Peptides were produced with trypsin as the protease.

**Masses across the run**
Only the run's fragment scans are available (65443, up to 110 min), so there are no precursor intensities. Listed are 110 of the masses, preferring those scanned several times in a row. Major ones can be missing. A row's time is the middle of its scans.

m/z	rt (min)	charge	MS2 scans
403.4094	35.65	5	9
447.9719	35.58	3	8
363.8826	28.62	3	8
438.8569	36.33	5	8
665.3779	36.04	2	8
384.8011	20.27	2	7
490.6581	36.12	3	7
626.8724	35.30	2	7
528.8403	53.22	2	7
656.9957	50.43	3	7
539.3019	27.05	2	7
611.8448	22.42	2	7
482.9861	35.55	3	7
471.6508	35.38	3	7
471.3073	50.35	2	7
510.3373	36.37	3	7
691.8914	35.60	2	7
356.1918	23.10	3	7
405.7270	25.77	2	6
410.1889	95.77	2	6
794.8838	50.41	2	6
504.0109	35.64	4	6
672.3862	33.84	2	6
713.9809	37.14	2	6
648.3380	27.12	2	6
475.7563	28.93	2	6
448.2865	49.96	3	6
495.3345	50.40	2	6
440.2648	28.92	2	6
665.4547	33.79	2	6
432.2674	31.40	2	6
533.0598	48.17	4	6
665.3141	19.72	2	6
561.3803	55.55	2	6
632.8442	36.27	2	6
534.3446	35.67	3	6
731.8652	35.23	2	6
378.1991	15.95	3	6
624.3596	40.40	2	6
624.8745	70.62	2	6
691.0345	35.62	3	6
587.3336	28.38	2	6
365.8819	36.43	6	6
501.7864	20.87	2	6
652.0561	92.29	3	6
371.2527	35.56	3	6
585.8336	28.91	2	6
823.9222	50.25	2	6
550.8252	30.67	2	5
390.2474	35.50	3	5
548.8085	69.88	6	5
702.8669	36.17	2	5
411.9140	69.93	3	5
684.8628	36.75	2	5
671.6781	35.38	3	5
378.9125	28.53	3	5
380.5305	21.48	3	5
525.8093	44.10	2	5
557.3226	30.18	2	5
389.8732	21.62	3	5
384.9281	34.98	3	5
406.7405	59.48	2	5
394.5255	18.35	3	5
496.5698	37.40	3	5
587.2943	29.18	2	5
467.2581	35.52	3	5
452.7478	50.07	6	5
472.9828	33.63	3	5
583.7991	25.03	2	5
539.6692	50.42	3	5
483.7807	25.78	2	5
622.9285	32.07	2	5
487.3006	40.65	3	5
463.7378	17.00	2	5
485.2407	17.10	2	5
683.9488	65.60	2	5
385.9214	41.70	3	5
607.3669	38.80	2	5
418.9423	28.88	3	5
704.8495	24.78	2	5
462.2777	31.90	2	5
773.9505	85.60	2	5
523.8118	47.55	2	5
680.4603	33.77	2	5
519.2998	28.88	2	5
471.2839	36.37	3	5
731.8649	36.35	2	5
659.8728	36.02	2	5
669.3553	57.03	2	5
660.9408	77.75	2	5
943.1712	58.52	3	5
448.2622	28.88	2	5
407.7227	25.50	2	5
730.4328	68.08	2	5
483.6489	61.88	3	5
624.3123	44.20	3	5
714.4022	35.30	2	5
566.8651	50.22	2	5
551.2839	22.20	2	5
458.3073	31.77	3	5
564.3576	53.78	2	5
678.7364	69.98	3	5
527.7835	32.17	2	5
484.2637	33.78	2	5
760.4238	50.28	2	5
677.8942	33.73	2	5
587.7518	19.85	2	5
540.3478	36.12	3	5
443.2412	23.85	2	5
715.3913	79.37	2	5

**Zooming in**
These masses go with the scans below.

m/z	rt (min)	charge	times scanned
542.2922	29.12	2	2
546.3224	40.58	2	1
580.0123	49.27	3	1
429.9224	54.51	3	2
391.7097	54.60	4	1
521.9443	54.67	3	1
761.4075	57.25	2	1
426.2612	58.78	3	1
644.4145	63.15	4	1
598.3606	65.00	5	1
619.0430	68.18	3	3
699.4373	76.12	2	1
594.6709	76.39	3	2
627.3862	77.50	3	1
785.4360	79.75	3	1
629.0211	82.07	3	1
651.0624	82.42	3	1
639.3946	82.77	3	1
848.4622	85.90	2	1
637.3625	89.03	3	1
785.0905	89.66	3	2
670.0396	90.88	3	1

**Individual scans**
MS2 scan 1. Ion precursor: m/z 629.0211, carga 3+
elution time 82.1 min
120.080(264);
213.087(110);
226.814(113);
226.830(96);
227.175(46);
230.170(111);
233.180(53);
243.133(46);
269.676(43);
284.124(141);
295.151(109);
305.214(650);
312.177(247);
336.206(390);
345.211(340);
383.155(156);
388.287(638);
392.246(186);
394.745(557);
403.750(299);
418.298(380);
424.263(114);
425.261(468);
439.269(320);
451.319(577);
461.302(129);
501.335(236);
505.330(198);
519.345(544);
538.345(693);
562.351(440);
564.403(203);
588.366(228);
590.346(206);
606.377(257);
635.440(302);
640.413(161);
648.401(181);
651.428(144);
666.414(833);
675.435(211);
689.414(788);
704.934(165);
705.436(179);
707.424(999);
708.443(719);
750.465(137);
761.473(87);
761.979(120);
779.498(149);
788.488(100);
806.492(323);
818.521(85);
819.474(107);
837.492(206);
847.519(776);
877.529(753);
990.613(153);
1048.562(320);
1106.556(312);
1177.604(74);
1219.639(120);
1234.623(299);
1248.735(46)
Suggested sequence: (tmtpro)-ITFID(-h2o)GDEGILLHR - 45% / (tmtpro)-ITFIDGD(-h2o)EGILLHR - 45%
These differ only in where the modification sits.
Annotation (top candidate): 120.080 Imm-F | 269.676 y4 2+ | 295.151 y2-NH3 | 305.214 whole tag | 312.177 y2 | 383.155 int ID(-h2o)GD | 418.298 b1 | 425.261 y3 | 501.335 b2-H2O | 519.345 b2 | 538.345 y4 | 648.401 b3-H2O | 651.428 y5 | 666.414 b3 | 708.443 y6 | 779.498 b4 | 819.474 y7-H2O | 837.492 y7 | 1048.562 b7 | 1106.556 y10 | 1177.604 b8 | 1219.639 y11 | 1234.623 b9

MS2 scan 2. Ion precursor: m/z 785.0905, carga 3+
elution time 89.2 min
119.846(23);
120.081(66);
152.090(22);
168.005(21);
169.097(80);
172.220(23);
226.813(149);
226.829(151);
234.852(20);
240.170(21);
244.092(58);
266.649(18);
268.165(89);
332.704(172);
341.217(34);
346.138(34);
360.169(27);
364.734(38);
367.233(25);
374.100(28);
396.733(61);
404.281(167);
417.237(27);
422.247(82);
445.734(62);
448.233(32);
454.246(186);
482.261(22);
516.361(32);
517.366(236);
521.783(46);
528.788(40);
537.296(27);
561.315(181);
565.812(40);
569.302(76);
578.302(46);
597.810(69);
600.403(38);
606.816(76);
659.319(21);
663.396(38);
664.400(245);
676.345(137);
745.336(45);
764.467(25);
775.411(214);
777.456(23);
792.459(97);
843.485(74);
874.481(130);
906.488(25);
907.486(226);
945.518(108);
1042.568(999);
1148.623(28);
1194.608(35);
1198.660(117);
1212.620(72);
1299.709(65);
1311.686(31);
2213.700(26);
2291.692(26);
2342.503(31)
Suggested sequence: (tmtpro)-VLM(ox)QDFTGVPAVVDLAAMR - 99%
Annotation: 120.081 Imm-F | 169.097 int PA | 244.092 int QD | 268.165 int VPA | 360.169 y3-NH3 | 367.233 int VPAV | 404.281 b1 | 448.233 y4 | 482.261 int PAVVD | 517.366 b2 | 521.783 y10 2+ | 561.315 y5 | 600.403 b3-CH4SO | 659.319 y6-NH3 | 664.400 b3 | 676.345 y6 | 764.467 a4 | 775.411 y7 | 792.459 b4 | 843.485 b5-CH4SO | 874.481 y8 | 907.486 b5 | 945.518 y9 | 1042.568 y10 | 1148.623 b8-CH4SO | 1194.608 b8-H2O | 1198.660 y12 | 1212.620 b8 | 1299.709 y13 | 1311.686 b9

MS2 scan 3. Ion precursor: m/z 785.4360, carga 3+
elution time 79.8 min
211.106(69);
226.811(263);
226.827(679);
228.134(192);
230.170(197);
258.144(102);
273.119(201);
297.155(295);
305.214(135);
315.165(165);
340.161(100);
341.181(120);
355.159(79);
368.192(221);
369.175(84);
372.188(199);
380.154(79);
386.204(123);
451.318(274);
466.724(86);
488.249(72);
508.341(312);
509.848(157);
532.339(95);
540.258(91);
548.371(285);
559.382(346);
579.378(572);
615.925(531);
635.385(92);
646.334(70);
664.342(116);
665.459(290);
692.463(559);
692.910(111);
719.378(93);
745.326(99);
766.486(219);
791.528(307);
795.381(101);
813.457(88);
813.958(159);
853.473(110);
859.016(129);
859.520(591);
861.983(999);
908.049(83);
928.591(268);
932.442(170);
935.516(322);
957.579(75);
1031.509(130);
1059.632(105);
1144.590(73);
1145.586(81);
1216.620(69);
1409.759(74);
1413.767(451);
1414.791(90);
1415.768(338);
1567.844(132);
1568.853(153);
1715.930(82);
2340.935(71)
Suggested sequence: LNSAVFPGGQGGPLMHVIAGK(tmtpro) - 99%
Annotation: 211.106 b2-NH3 | 228.134 b2 | 258.144 int SAV | 273.119 int NSA | 297.155 b3-H2O | 305.214 whole tag | 315.165 b3 | 340.161 int PGGQ | 368.192 b4-H2O | 369.175 b4-NH3 | 372.188 int NSAV | 386.204 b4 | 451.318 y1 | 508.341 y2 | 579.378 y3 | 635.385 y9 2+ | 692.463 y4 | 791.528 y5 | 813.457 y14 2+ | 813.958 y14 2+ isotope | 853.473 y15-NH3 2+ | 861.983 y15 2+ | 928.591 y6 | 935.516 y16 2+ | 1059.632 y7

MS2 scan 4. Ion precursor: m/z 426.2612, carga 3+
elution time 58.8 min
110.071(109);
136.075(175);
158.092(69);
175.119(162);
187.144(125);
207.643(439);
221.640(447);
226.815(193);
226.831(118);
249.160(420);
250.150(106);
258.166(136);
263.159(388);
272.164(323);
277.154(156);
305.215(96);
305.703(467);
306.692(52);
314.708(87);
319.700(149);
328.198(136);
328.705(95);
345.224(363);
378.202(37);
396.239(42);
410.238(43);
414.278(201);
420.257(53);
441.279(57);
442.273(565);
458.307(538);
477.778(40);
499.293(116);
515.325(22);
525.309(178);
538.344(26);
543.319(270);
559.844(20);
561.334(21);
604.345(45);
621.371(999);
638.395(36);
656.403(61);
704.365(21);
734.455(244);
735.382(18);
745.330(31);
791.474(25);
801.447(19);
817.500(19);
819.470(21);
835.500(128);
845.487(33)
Suggested sequence: (tmtpro)-HTLYLLGR - 99%
Annotation: 110.071 Imm-H | 136.075 Imm-Y | 158.092 y1-NH3 | 175.119 y1 | 221.640 b1 2+ | 249.160 int LY-CO | 263.159 b2-H2O 2+ | 272.164 b2 2+ | 277.154 int LY | 305.215 whole tag | 319.700 b3-H2O 2+ | 328.198 y3-NH3 | 328.705 b3 2+ | 345.224 y3 | 378.202 int TLY | 410.238 b4 2+ | 414.278 a1 | 420.257 precursor-H2O 3+ | 441.279 y4-NH3 | 442.273 b1 | 458.307 y4 | 515.325 a2 | 525.309 b2-H2O | 543.319 b2 | 604.345 y5-NH3 | 621.371 y5 | 638.395 b3-H2O | 656.403 b3 | 734.455 y6 | 791.474 a4 | 819.470 b4 | 835.500 y7

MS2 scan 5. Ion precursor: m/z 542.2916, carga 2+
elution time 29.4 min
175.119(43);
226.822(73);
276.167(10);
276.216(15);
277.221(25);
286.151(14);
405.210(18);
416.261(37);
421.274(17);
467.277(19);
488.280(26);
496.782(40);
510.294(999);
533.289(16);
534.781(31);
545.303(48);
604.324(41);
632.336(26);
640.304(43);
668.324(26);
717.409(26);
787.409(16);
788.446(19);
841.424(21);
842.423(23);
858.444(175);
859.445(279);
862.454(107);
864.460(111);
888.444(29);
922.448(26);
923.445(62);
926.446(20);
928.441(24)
Suggested sequence: (tmtpro)-M(ox)SEIAGR - 90%
Annotation: 175.119 y1 | 286.151 y3-NH3 | 416.261 y4 | 510.294 precursor-CH4SO 2+ | 533.289 precursor-H2O 2+ | 545.303 y5 | 604.324 b3-CH4SO | 632.336 y6 | 668.324 b3 | 717.409 b4-CH4SO | 788.446 b5-CH4SO

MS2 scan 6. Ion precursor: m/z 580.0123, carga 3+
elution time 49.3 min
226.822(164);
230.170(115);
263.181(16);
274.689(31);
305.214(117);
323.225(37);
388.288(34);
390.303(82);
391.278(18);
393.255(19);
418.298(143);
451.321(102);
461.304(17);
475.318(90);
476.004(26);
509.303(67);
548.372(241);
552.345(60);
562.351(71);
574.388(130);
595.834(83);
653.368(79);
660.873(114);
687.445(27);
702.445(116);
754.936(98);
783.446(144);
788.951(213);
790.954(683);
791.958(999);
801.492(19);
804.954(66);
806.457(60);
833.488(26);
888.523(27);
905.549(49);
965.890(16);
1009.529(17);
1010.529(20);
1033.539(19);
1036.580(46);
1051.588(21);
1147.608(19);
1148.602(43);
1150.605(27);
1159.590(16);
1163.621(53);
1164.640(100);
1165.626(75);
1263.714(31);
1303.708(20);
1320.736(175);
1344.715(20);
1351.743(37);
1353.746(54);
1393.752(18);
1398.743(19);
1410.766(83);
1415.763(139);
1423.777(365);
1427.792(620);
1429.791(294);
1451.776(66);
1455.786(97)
Suggested sequence: (tmtpro)-IGVQMSNRPK(tmtpro) - 99%
Annotation: 274.689 y2 2+ | 305.214 whole tag | 390.303 a1 | 418.298 b1 | 451.321 y1 | 475.318 b2 | 548.372 y2 | 574.388 b3 | 595.834 b8 2+ | 660.873 y9 2+ | 687.445 y3-NH3 | 702.445 b4 | 801.492 y4-NH3 | 833.488 b5 | 888.523 y5-NH3 | 905.549 y5 | 1036.580 y6 | 1164.640 y7 | 1263.714 y8 | 1303.708 y9-NH3 | 1320.736 y9

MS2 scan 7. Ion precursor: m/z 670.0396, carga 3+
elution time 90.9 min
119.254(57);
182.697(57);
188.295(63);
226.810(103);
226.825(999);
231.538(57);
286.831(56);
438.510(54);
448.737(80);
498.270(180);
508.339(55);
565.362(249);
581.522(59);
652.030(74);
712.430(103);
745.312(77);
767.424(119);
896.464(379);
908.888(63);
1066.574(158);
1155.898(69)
Suggested sequence: (tmtpro)-FISDEVAVMFGGK(tmtpro) - 99%
Annotation: 508.339 y2 | 565.362 b2 | 712.430 y4 | 767.424 b4 | 896.464 b5 | 1066.574 b7

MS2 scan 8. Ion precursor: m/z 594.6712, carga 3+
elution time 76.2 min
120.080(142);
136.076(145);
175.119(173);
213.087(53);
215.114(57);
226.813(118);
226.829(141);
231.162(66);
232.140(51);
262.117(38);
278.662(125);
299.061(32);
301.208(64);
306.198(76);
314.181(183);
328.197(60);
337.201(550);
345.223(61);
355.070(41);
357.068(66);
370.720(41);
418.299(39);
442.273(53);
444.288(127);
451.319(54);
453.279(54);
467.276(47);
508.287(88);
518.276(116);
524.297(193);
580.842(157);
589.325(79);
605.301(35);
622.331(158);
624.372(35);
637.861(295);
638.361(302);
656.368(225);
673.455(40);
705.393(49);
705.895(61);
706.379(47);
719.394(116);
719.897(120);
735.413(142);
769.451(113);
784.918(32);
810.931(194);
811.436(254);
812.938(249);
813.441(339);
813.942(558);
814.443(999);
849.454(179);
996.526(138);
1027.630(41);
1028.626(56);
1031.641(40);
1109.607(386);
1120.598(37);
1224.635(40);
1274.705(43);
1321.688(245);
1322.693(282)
Suggested sequence: (tmtpro)-RPDLFNLNYLGR - 99%
Annotation: 120.080 Imm-F | 136.076 Imm-Y | 175.119 y1 | 213.087 int PD | 215.114 y2-NH3 | 231.162 b1 2+ | 232.140 y2 | 262.117 int FN | 328.197 y3-NH3 | 337.201 b3 2+ | 345.223 y3 | 467.276 b5 2+ | 508.287 y4 | 524.297 b6 2+ | 580.842 b7 2+ | 605.301 y5-NH3 | 622.331 y5 | 637.861 b8 2+ | 638.361 b8 2+ isotope | 656.368 b3-NH3 | 719.394 b9 2+ | 719.897 b9 2+ isotope | 735.413 y6 | 769.451 b4-NH3 | 849.454 y7 | 996.526 y8 | 1109.607 y9 | 1224.635 y10 | 1274.705 b8 | 1321.688 y11 | 1322.693 y11 isotope

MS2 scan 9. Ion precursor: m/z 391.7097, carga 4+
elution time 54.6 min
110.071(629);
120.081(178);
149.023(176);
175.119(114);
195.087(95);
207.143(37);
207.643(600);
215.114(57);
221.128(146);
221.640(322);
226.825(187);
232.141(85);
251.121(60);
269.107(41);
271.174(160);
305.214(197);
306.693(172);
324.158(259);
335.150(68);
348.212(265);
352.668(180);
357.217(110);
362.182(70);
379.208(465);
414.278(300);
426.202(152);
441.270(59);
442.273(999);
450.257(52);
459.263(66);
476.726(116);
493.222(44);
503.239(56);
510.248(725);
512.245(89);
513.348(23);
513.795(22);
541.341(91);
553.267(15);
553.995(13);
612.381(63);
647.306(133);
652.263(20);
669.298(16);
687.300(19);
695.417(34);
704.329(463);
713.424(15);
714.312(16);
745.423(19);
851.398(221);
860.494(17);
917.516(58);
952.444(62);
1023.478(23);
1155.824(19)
Suggested sequence: (tmtpro)-HVATFGHMFGR - 99%
Annotation: 110.071 Imm-H | 120.081 Imm-F | 175.119 y1 | 195.087 int GH | 215.114 y2-NH3 | 221.640 b1 2+ | 232.141 y2 | 269.107 int HM | 271.174 b2 2+ | 305.214 whole tag | 306.693 b3 2+ | 324.158 y5 2+ | 348.212 b4-H2O 2+ | 352.668 y6 2+ | 357.217 b4 2+ | 362.182 y3-NH3 | 379.208 y3 | 414.278 a1 | 426.202 y7 2+ | 442.273 b1 | 450.257 b6-H2O 2+ | 459.263 b6 2+ | 476.726 y8 2+ | 493.222 y4-NH3 | 503.239 y9-H2O 2+ | 510.248 y4 | 512.245 y9 2+ | 513.348 a2 | 541.341 b2 | 553.267 y10-NH3 2+ | 612.381 b3 | 647.306 y5 | 687.300 y6-NH3 | 695.417 b4-H2O | 704.329 y6 | 713.424 b4 | 851.398 y7 | 860.494 b5 | 917.516 b6 | 952.444 y8 | 1023.478 y9

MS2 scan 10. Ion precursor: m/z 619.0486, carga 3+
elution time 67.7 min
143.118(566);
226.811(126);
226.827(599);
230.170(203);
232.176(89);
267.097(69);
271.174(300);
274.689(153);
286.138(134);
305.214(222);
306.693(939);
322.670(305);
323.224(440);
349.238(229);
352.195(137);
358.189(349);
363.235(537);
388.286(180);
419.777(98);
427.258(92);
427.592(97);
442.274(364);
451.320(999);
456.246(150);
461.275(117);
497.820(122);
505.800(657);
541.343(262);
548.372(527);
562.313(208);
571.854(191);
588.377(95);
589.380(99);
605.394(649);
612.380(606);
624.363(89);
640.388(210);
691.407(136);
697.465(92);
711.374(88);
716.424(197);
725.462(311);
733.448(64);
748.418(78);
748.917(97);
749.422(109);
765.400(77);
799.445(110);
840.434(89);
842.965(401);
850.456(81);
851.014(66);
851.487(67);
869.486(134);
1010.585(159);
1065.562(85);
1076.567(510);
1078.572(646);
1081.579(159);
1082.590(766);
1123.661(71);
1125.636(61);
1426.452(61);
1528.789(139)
Suggested sequence: unidentified

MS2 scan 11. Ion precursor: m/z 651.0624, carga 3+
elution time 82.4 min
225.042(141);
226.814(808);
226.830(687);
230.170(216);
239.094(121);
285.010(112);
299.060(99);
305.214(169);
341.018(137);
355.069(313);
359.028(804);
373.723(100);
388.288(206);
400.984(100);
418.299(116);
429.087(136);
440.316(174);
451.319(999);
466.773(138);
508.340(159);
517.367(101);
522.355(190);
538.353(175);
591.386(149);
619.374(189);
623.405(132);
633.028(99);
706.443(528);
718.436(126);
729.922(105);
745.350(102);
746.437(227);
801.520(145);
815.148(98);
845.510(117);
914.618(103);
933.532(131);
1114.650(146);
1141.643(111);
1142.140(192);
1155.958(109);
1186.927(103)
Suggested sequence: (tmtpro)-VLNDVSLSLPTGK(tmtpro) - 90%
Annotation: 305.214 whole tag | 451.319 y1 | 508.340 y2 | 517.367 b2 | 706.443 y4 | 746.437 b4 | 801.520 y5-H2O | 845.510 b5 | 1114.650 b8-H2O

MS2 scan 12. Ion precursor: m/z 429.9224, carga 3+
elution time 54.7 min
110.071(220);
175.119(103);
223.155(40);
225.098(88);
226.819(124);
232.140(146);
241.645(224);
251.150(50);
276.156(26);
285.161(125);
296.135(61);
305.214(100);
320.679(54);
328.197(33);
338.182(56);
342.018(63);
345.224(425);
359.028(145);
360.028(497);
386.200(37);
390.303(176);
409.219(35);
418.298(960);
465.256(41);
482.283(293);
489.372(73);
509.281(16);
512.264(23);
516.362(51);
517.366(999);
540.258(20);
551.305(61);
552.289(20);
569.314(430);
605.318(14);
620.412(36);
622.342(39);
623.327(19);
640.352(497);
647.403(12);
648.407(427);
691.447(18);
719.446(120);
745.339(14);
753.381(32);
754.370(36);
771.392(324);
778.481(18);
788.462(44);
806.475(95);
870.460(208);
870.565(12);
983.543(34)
Suggested sequence: no reliable match

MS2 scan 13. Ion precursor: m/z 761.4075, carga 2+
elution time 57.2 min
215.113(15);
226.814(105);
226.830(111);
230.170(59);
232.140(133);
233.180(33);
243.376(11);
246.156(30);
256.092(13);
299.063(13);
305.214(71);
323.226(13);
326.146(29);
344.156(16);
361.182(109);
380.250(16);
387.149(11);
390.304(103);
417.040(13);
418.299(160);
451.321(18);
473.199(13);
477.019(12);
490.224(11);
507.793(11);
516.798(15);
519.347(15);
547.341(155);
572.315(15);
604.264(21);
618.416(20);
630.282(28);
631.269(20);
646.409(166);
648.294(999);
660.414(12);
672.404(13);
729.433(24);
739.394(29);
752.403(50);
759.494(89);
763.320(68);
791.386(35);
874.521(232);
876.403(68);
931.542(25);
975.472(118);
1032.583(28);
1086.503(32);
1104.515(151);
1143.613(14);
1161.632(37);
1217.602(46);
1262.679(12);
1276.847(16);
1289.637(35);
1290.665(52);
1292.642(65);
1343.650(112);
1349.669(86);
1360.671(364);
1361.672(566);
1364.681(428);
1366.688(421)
Suggested sequence: (tmtpro)-IEVIDGTEEGR - 99%
Annotation: 215.113 y2-NH3 | 232.140 y2 | 305.214 whole tag | 344.156 y3-NH3 | 361.182 y3 | 390.304 a1 | 418.299 b1 | 473.199 y4-NH3 | 490.224 y4 | 519.347 a2 | 547.341 b2 | 618.416 a3 | 630.282 y6-H2O | 631.269 y6-NH3 | 646.409 b3 | 648.294 y6 | 752.403 precursor-H2O 2+ | 759.494 b4 | 763.320 y7 | 874.521 b5 | 876.403 y8 | 931.542 b6 | 975.472 y9 | 1032.583 b7 | 1086.503 y10-H2O | 1104.515 y10 | 1143.613 b8-H2O | 1161.632 b8 | 1262.679 a9 | 1290.665 b9

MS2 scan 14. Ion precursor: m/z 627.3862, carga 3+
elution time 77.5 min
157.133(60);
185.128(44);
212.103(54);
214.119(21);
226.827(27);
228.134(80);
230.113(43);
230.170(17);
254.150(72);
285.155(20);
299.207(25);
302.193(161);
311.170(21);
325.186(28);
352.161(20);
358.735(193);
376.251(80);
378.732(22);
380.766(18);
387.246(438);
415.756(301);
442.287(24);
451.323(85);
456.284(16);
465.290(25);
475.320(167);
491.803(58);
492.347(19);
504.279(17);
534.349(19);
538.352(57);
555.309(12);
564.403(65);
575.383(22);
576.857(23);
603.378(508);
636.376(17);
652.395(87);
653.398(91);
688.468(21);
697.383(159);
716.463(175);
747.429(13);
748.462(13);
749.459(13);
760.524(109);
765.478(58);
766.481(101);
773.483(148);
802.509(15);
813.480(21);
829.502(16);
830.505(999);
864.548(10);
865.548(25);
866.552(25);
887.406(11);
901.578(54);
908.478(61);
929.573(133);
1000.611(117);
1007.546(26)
Suggested sequence: (tmtpro)-YSAAPNVIPVIK(tmtpro) - 90%
Annotation: 380.766 y4 2+ | 451.323 y1 | 555.309 b2 | 564.403 y2 | 697.383 b4 | 760.524 y4 | 908.478 b6 | 1007.546 b7

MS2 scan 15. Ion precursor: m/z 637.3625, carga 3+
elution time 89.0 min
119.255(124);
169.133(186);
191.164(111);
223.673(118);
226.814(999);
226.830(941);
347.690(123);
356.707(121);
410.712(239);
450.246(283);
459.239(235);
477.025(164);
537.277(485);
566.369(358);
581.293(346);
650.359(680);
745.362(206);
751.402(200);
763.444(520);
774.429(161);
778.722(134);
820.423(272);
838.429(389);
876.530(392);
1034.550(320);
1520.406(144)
Suggested sequence: (tmtpro)-M(ox)ELGSPVILISAFGR - 99%
Annotation: 450.246 y4 | 537.277 y5 | 581.293 b2 | 650.359 y6 | 751.402 b4 | 763.444 y7 | 774.429 b5-CH4SO | 820.423 b5-H2O | 838.429 b5 | 876.530 y8 | 1034.550 b7

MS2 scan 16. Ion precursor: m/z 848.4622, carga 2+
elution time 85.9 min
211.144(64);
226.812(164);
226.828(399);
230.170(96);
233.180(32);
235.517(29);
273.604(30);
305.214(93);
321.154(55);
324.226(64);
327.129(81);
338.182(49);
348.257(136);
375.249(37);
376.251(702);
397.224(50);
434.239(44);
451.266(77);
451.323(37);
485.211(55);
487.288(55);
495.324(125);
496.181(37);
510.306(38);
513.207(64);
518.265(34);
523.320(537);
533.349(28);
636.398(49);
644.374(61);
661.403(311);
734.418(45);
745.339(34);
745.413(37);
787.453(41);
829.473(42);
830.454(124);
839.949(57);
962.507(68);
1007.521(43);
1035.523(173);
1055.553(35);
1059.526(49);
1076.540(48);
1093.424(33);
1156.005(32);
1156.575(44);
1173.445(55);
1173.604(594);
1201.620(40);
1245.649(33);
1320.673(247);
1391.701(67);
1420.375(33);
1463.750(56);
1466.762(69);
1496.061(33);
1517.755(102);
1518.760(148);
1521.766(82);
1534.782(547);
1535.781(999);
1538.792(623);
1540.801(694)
Suggested sequence: (tmtpro)-AFPNDWPILYR - 99%
Annotation: 305.214 whole tag | 321.154 y2-NH3 | 324.226 int PIL | 327.129 int PND | 338.182 y2 | 348.257 a1 | 376.251 b1 | 397.224 int WPI | 434.239 y3-NH3 | 451.266 y3 | 487.288 int PILY | 495.324 a2 | 510.306 int WPIL | 513.207 int PNDW | 523.320 b2 | 644.374 y5-NH3 | 661.403 y5 | 734.418 b4 | 830.454 y6-NH3 | 839.949 precursor-NH3 2+ | 962.507 y7 | 1007.521 a6 | 1035.523 b6 | 1059.526 y8-NH3 | 1156.575 y9-NH3 | 1173.604 y9 | 1245.649 b8 | 1320.673 y10

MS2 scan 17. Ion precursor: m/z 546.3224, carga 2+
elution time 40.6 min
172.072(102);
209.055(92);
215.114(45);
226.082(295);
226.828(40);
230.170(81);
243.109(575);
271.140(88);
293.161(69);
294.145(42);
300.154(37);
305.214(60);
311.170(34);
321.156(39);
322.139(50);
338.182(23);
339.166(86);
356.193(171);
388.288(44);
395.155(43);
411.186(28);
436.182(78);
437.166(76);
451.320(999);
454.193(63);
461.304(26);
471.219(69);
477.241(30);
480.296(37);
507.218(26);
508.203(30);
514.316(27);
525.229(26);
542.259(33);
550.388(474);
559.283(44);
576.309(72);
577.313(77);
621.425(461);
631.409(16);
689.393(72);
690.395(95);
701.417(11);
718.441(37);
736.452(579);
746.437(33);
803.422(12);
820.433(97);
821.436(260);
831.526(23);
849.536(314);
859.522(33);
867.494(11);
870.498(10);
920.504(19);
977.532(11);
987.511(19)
Suggested sequence: NQLDAVK(tmtpro) - 99%
Annotation: 215.114 a2 | 226.082 b2-NH3 | 243.109 b2 | 300.154 int LDA | 305.214 whole tag | 338.182 b3-H2O | 339.166 b3-NH3 | 356.193 b3 | 451.320 y1 | 454.193 b4-NH3 | 471.219 b4 | 480.296 y6-H2O 2+ | 525.229 b5-NH3 | 542.259 b5 | 550.388 y2 | 621.425 y3 | 718.441 y4-H2O | 736.452 y4 | 831.526 y5-H2O | 849.536 y5

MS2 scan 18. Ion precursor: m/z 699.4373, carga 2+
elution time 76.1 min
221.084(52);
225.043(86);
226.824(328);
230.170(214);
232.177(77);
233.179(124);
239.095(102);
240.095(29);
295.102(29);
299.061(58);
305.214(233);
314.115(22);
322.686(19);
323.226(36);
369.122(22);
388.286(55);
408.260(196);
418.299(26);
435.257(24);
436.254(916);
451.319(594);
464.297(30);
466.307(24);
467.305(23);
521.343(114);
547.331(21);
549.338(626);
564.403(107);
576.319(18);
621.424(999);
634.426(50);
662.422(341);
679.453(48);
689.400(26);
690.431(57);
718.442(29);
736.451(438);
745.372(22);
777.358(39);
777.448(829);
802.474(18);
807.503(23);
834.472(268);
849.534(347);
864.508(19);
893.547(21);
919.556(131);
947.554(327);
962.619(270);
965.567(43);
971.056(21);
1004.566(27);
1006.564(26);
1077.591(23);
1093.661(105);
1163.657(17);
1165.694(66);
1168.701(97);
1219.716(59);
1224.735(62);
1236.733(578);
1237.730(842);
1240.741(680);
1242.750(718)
Suggested sequence: (tmtpro)-MIIDGLK(tmtpro) - 99%
Annotation: 305.214 whole tag | 408.260 a1 | 436.254 b1 | 451.319 y1 | 521.343 a2 | 549.338 b2 | 564.403 y2 | 621.424 y3 | 634.426 a3 | 662.422 b3 | 690.431 precursor-H2O 2+ | 718.442 y4-H2O | 736.451 y4 | 777.448 b4 | 834.472 b5 | 849.534 y5 | 919.556 a6 | 947.554 b6 | 962.619 y6

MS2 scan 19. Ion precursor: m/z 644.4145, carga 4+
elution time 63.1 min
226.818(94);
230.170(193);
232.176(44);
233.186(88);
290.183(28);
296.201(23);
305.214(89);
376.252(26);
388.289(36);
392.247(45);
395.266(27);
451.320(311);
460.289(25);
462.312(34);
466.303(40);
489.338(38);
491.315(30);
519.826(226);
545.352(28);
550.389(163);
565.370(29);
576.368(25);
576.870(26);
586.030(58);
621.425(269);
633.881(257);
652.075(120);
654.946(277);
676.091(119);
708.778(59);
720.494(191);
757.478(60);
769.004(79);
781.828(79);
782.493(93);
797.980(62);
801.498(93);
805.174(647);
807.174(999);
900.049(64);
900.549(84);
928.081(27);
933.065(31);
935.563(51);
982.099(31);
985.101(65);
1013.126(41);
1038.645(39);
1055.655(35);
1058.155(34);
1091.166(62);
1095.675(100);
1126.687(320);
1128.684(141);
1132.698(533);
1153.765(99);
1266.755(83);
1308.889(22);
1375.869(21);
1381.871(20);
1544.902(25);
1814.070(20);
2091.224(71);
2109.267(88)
Suggested sequence: (tmtpro)-SVK(tmtpro)DLDGK(tmtpro)VVAVK(tmtpro) - 99%
Annotation: 305.214 whole tag | 392.247 b1 | 451.320 y1 | 462.312 b3 2+ | 491.315 b2 | 519.826 b4 2+ | 550.389 y2 | 576.368 b5 2+ | 576.870 b5 2+ isotope | 586.030 b8 3+ | 621.425 y3 | 633.881 b6 2+ | 652.075 b10 3+ | 654.946 y7 2+ | 708.778 b12 3+ | 720.494 y4 | 769.004 y9 2+ | 928.081 b9 2+ | 1013.126 b11 2+ | 1038.645 b4 | 1266.755 b6 | 1308.889 y7

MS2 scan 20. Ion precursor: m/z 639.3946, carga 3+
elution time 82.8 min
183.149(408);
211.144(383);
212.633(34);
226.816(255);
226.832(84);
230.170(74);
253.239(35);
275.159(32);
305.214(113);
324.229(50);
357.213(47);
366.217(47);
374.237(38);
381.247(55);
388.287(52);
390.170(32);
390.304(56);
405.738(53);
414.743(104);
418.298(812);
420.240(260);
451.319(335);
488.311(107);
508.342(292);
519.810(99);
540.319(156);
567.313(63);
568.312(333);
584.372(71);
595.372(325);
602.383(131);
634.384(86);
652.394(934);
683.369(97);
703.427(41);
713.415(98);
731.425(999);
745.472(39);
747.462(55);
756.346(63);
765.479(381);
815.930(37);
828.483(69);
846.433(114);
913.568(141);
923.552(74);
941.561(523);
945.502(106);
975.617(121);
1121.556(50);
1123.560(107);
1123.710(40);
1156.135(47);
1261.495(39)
Suggested sequence: (tmtpro)-LPSQ(deam)PLPIIGSGK(tmtpro) - 99%
Annotation: 183.149 int PL-CO | 211.144 int PL | 305.214 whole tag | 324.229 int LPI | 374.237 y5-H2O 2+ | 381.247 int PIIG | 390.304 a1 | 418.298 b1 | 451.319 y1 | 488.311 y7 2+ | 508.342 y2 | 584.372 b3-H2O | 595.372 y3 | 602.383 b3 | 634.384 y4-H2O | 652.394 y4 | 703.427 a4 | 713.415 b4-H2O | 731.425 b4 | 747.462 y5-H2O | 765.479 y5 | 828.483 b5 | 913.568 a6 | 923.552 b6-H2O | 941.561 b6 | 975.617 y7

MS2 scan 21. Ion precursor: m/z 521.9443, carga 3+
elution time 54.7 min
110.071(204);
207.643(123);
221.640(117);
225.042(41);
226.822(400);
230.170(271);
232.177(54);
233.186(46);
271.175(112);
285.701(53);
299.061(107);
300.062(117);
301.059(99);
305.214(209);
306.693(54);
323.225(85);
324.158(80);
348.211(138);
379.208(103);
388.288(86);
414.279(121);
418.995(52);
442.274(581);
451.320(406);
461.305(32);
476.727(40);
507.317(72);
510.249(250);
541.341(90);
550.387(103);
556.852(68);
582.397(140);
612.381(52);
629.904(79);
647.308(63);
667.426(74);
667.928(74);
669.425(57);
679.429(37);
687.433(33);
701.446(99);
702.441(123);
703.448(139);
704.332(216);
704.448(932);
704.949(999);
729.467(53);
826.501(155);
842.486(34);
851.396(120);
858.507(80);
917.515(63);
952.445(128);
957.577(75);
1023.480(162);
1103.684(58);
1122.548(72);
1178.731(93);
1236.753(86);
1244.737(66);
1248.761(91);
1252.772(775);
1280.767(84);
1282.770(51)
Same neutral mass as scan 9, in a different charge state and at about the same time. Recurring here: scan 9's y4, y5, y5 2+, y6, y7, y8, y8 2+ and y9.
Suggested sequence: (tmtpro)-HVATFGHMFGR - 99%
Annotation: 110.071 Imm-H | 221.640 b1 2+ | 271.175 b2 2+ | 305.214 whole tag | 306.693 b3 2+ | 324.158 y5 2+ | 348.211 b4-H2O 2+ | 379.208 y3 | 414.279 a1 | 442.274 b1 | 476.727 y8 2+ | 510.249 y4 | 541.341 b2 | 612.381 b3 | 647.308 y5 | 704.332 y6 | 842.486 b5-H2O | 851.396 y7 | 917.515 b6 | 952.445 y8 | 1023.480 y9 | 1122.548 y10

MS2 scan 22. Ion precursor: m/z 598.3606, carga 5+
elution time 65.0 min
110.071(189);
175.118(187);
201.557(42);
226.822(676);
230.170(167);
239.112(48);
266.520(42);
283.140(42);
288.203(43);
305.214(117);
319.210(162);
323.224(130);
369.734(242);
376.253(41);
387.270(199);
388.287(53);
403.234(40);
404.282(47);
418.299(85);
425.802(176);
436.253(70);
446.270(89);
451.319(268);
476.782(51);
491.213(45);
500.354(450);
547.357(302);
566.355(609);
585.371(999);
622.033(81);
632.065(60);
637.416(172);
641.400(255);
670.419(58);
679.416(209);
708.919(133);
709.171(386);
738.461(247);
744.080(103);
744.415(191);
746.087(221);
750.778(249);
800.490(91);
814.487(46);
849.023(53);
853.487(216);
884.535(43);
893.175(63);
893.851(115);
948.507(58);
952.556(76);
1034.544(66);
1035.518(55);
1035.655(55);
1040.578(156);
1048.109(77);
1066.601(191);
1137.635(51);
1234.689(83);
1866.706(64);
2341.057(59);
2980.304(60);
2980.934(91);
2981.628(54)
Suggested sequence: (tmtpro)-IK(tmtpro)IDK(tmtpro)ENPANVDTHLVLR - 99%
Annotation: 110.071 Imm-H | 175.118 y1 | 239.112 int TH | 283.140 int NPA | 288.203 y2 | 305.214 whole tag | 319.210 y5 2+ | 369.734 y6 2+ | 387.270 y3 | 418.299 b1 | 425.802 b2 2+ | 476.782 y8 2+ | 500.354 y4 | 547.357 b6 3+ | 585.371 b7 3+ | 637.416 y5 | 641.400 b9 3+ | 679.416 b10 3+ | 738.461 y6 | 750.778 b12 3+ | 853.487 y7 | 952.556 y8 | 1066.601 y9 | 1137.635 y10 | 1234.689 y11

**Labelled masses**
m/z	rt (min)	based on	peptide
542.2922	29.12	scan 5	(tmtpro)-M(ox)SEIAGR
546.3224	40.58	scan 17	NQLDAVK(tmtpro)
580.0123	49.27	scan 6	(tmtpro)-IGVQMSNRPK(tmtpro)
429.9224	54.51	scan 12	unknown
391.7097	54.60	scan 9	(tmtpro)-HVATFGHMFGR
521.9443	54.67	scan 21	(tmtpro)-HVATFGHMFGR
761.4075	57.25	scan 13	(tmtpro)-IEVIDGTEEGR
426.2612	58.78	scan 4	(tmtpro)-HTLYLLGR
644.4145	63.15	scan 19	(tmtpro)-SVK(tmtpro)DLDGK(tmtpro)VVAVK(tmtpro)
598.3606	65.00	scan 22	(tmtpro)-IK(tmtpro)IDK(tmtpro)ENPANVDTHLVLR
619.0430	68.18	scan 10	unknown
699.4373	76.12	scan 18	(tmtpro)-MIIDGLK(tmtpro)
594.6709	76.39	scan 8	(tmtpro)-RPDLFNLNYLGR
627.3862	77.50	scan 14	(tmtpro)-YSAAPNVIPVIK(tmtpro)
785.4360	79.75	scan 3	LNSAVFPGGQGGPLMHVIAGK(tmtpro)
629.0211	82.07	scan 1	(tmtpro)-ITFID(-h2o)GDEGILLHR (site uncertain)
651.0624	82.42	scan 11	(tmtpro)-VLNDVSLSLPTGK(tmtpro)
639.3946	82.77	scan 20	(tmtpro)-LPSQ(deam)PLPIIGSGK(tmtpro)
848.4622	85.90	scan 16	(tmtpro)-AFPNDWPILYR
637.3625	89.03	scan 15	(tmtpro)-M(ox)ELGSPVILISAFGR
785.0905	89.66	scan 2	(tmtpro)-VLM(ox)QDFTGVPAVVDLAAMR
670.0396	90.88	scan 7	(tmtpro)-FISDEVAVMFGGK(tmtpro)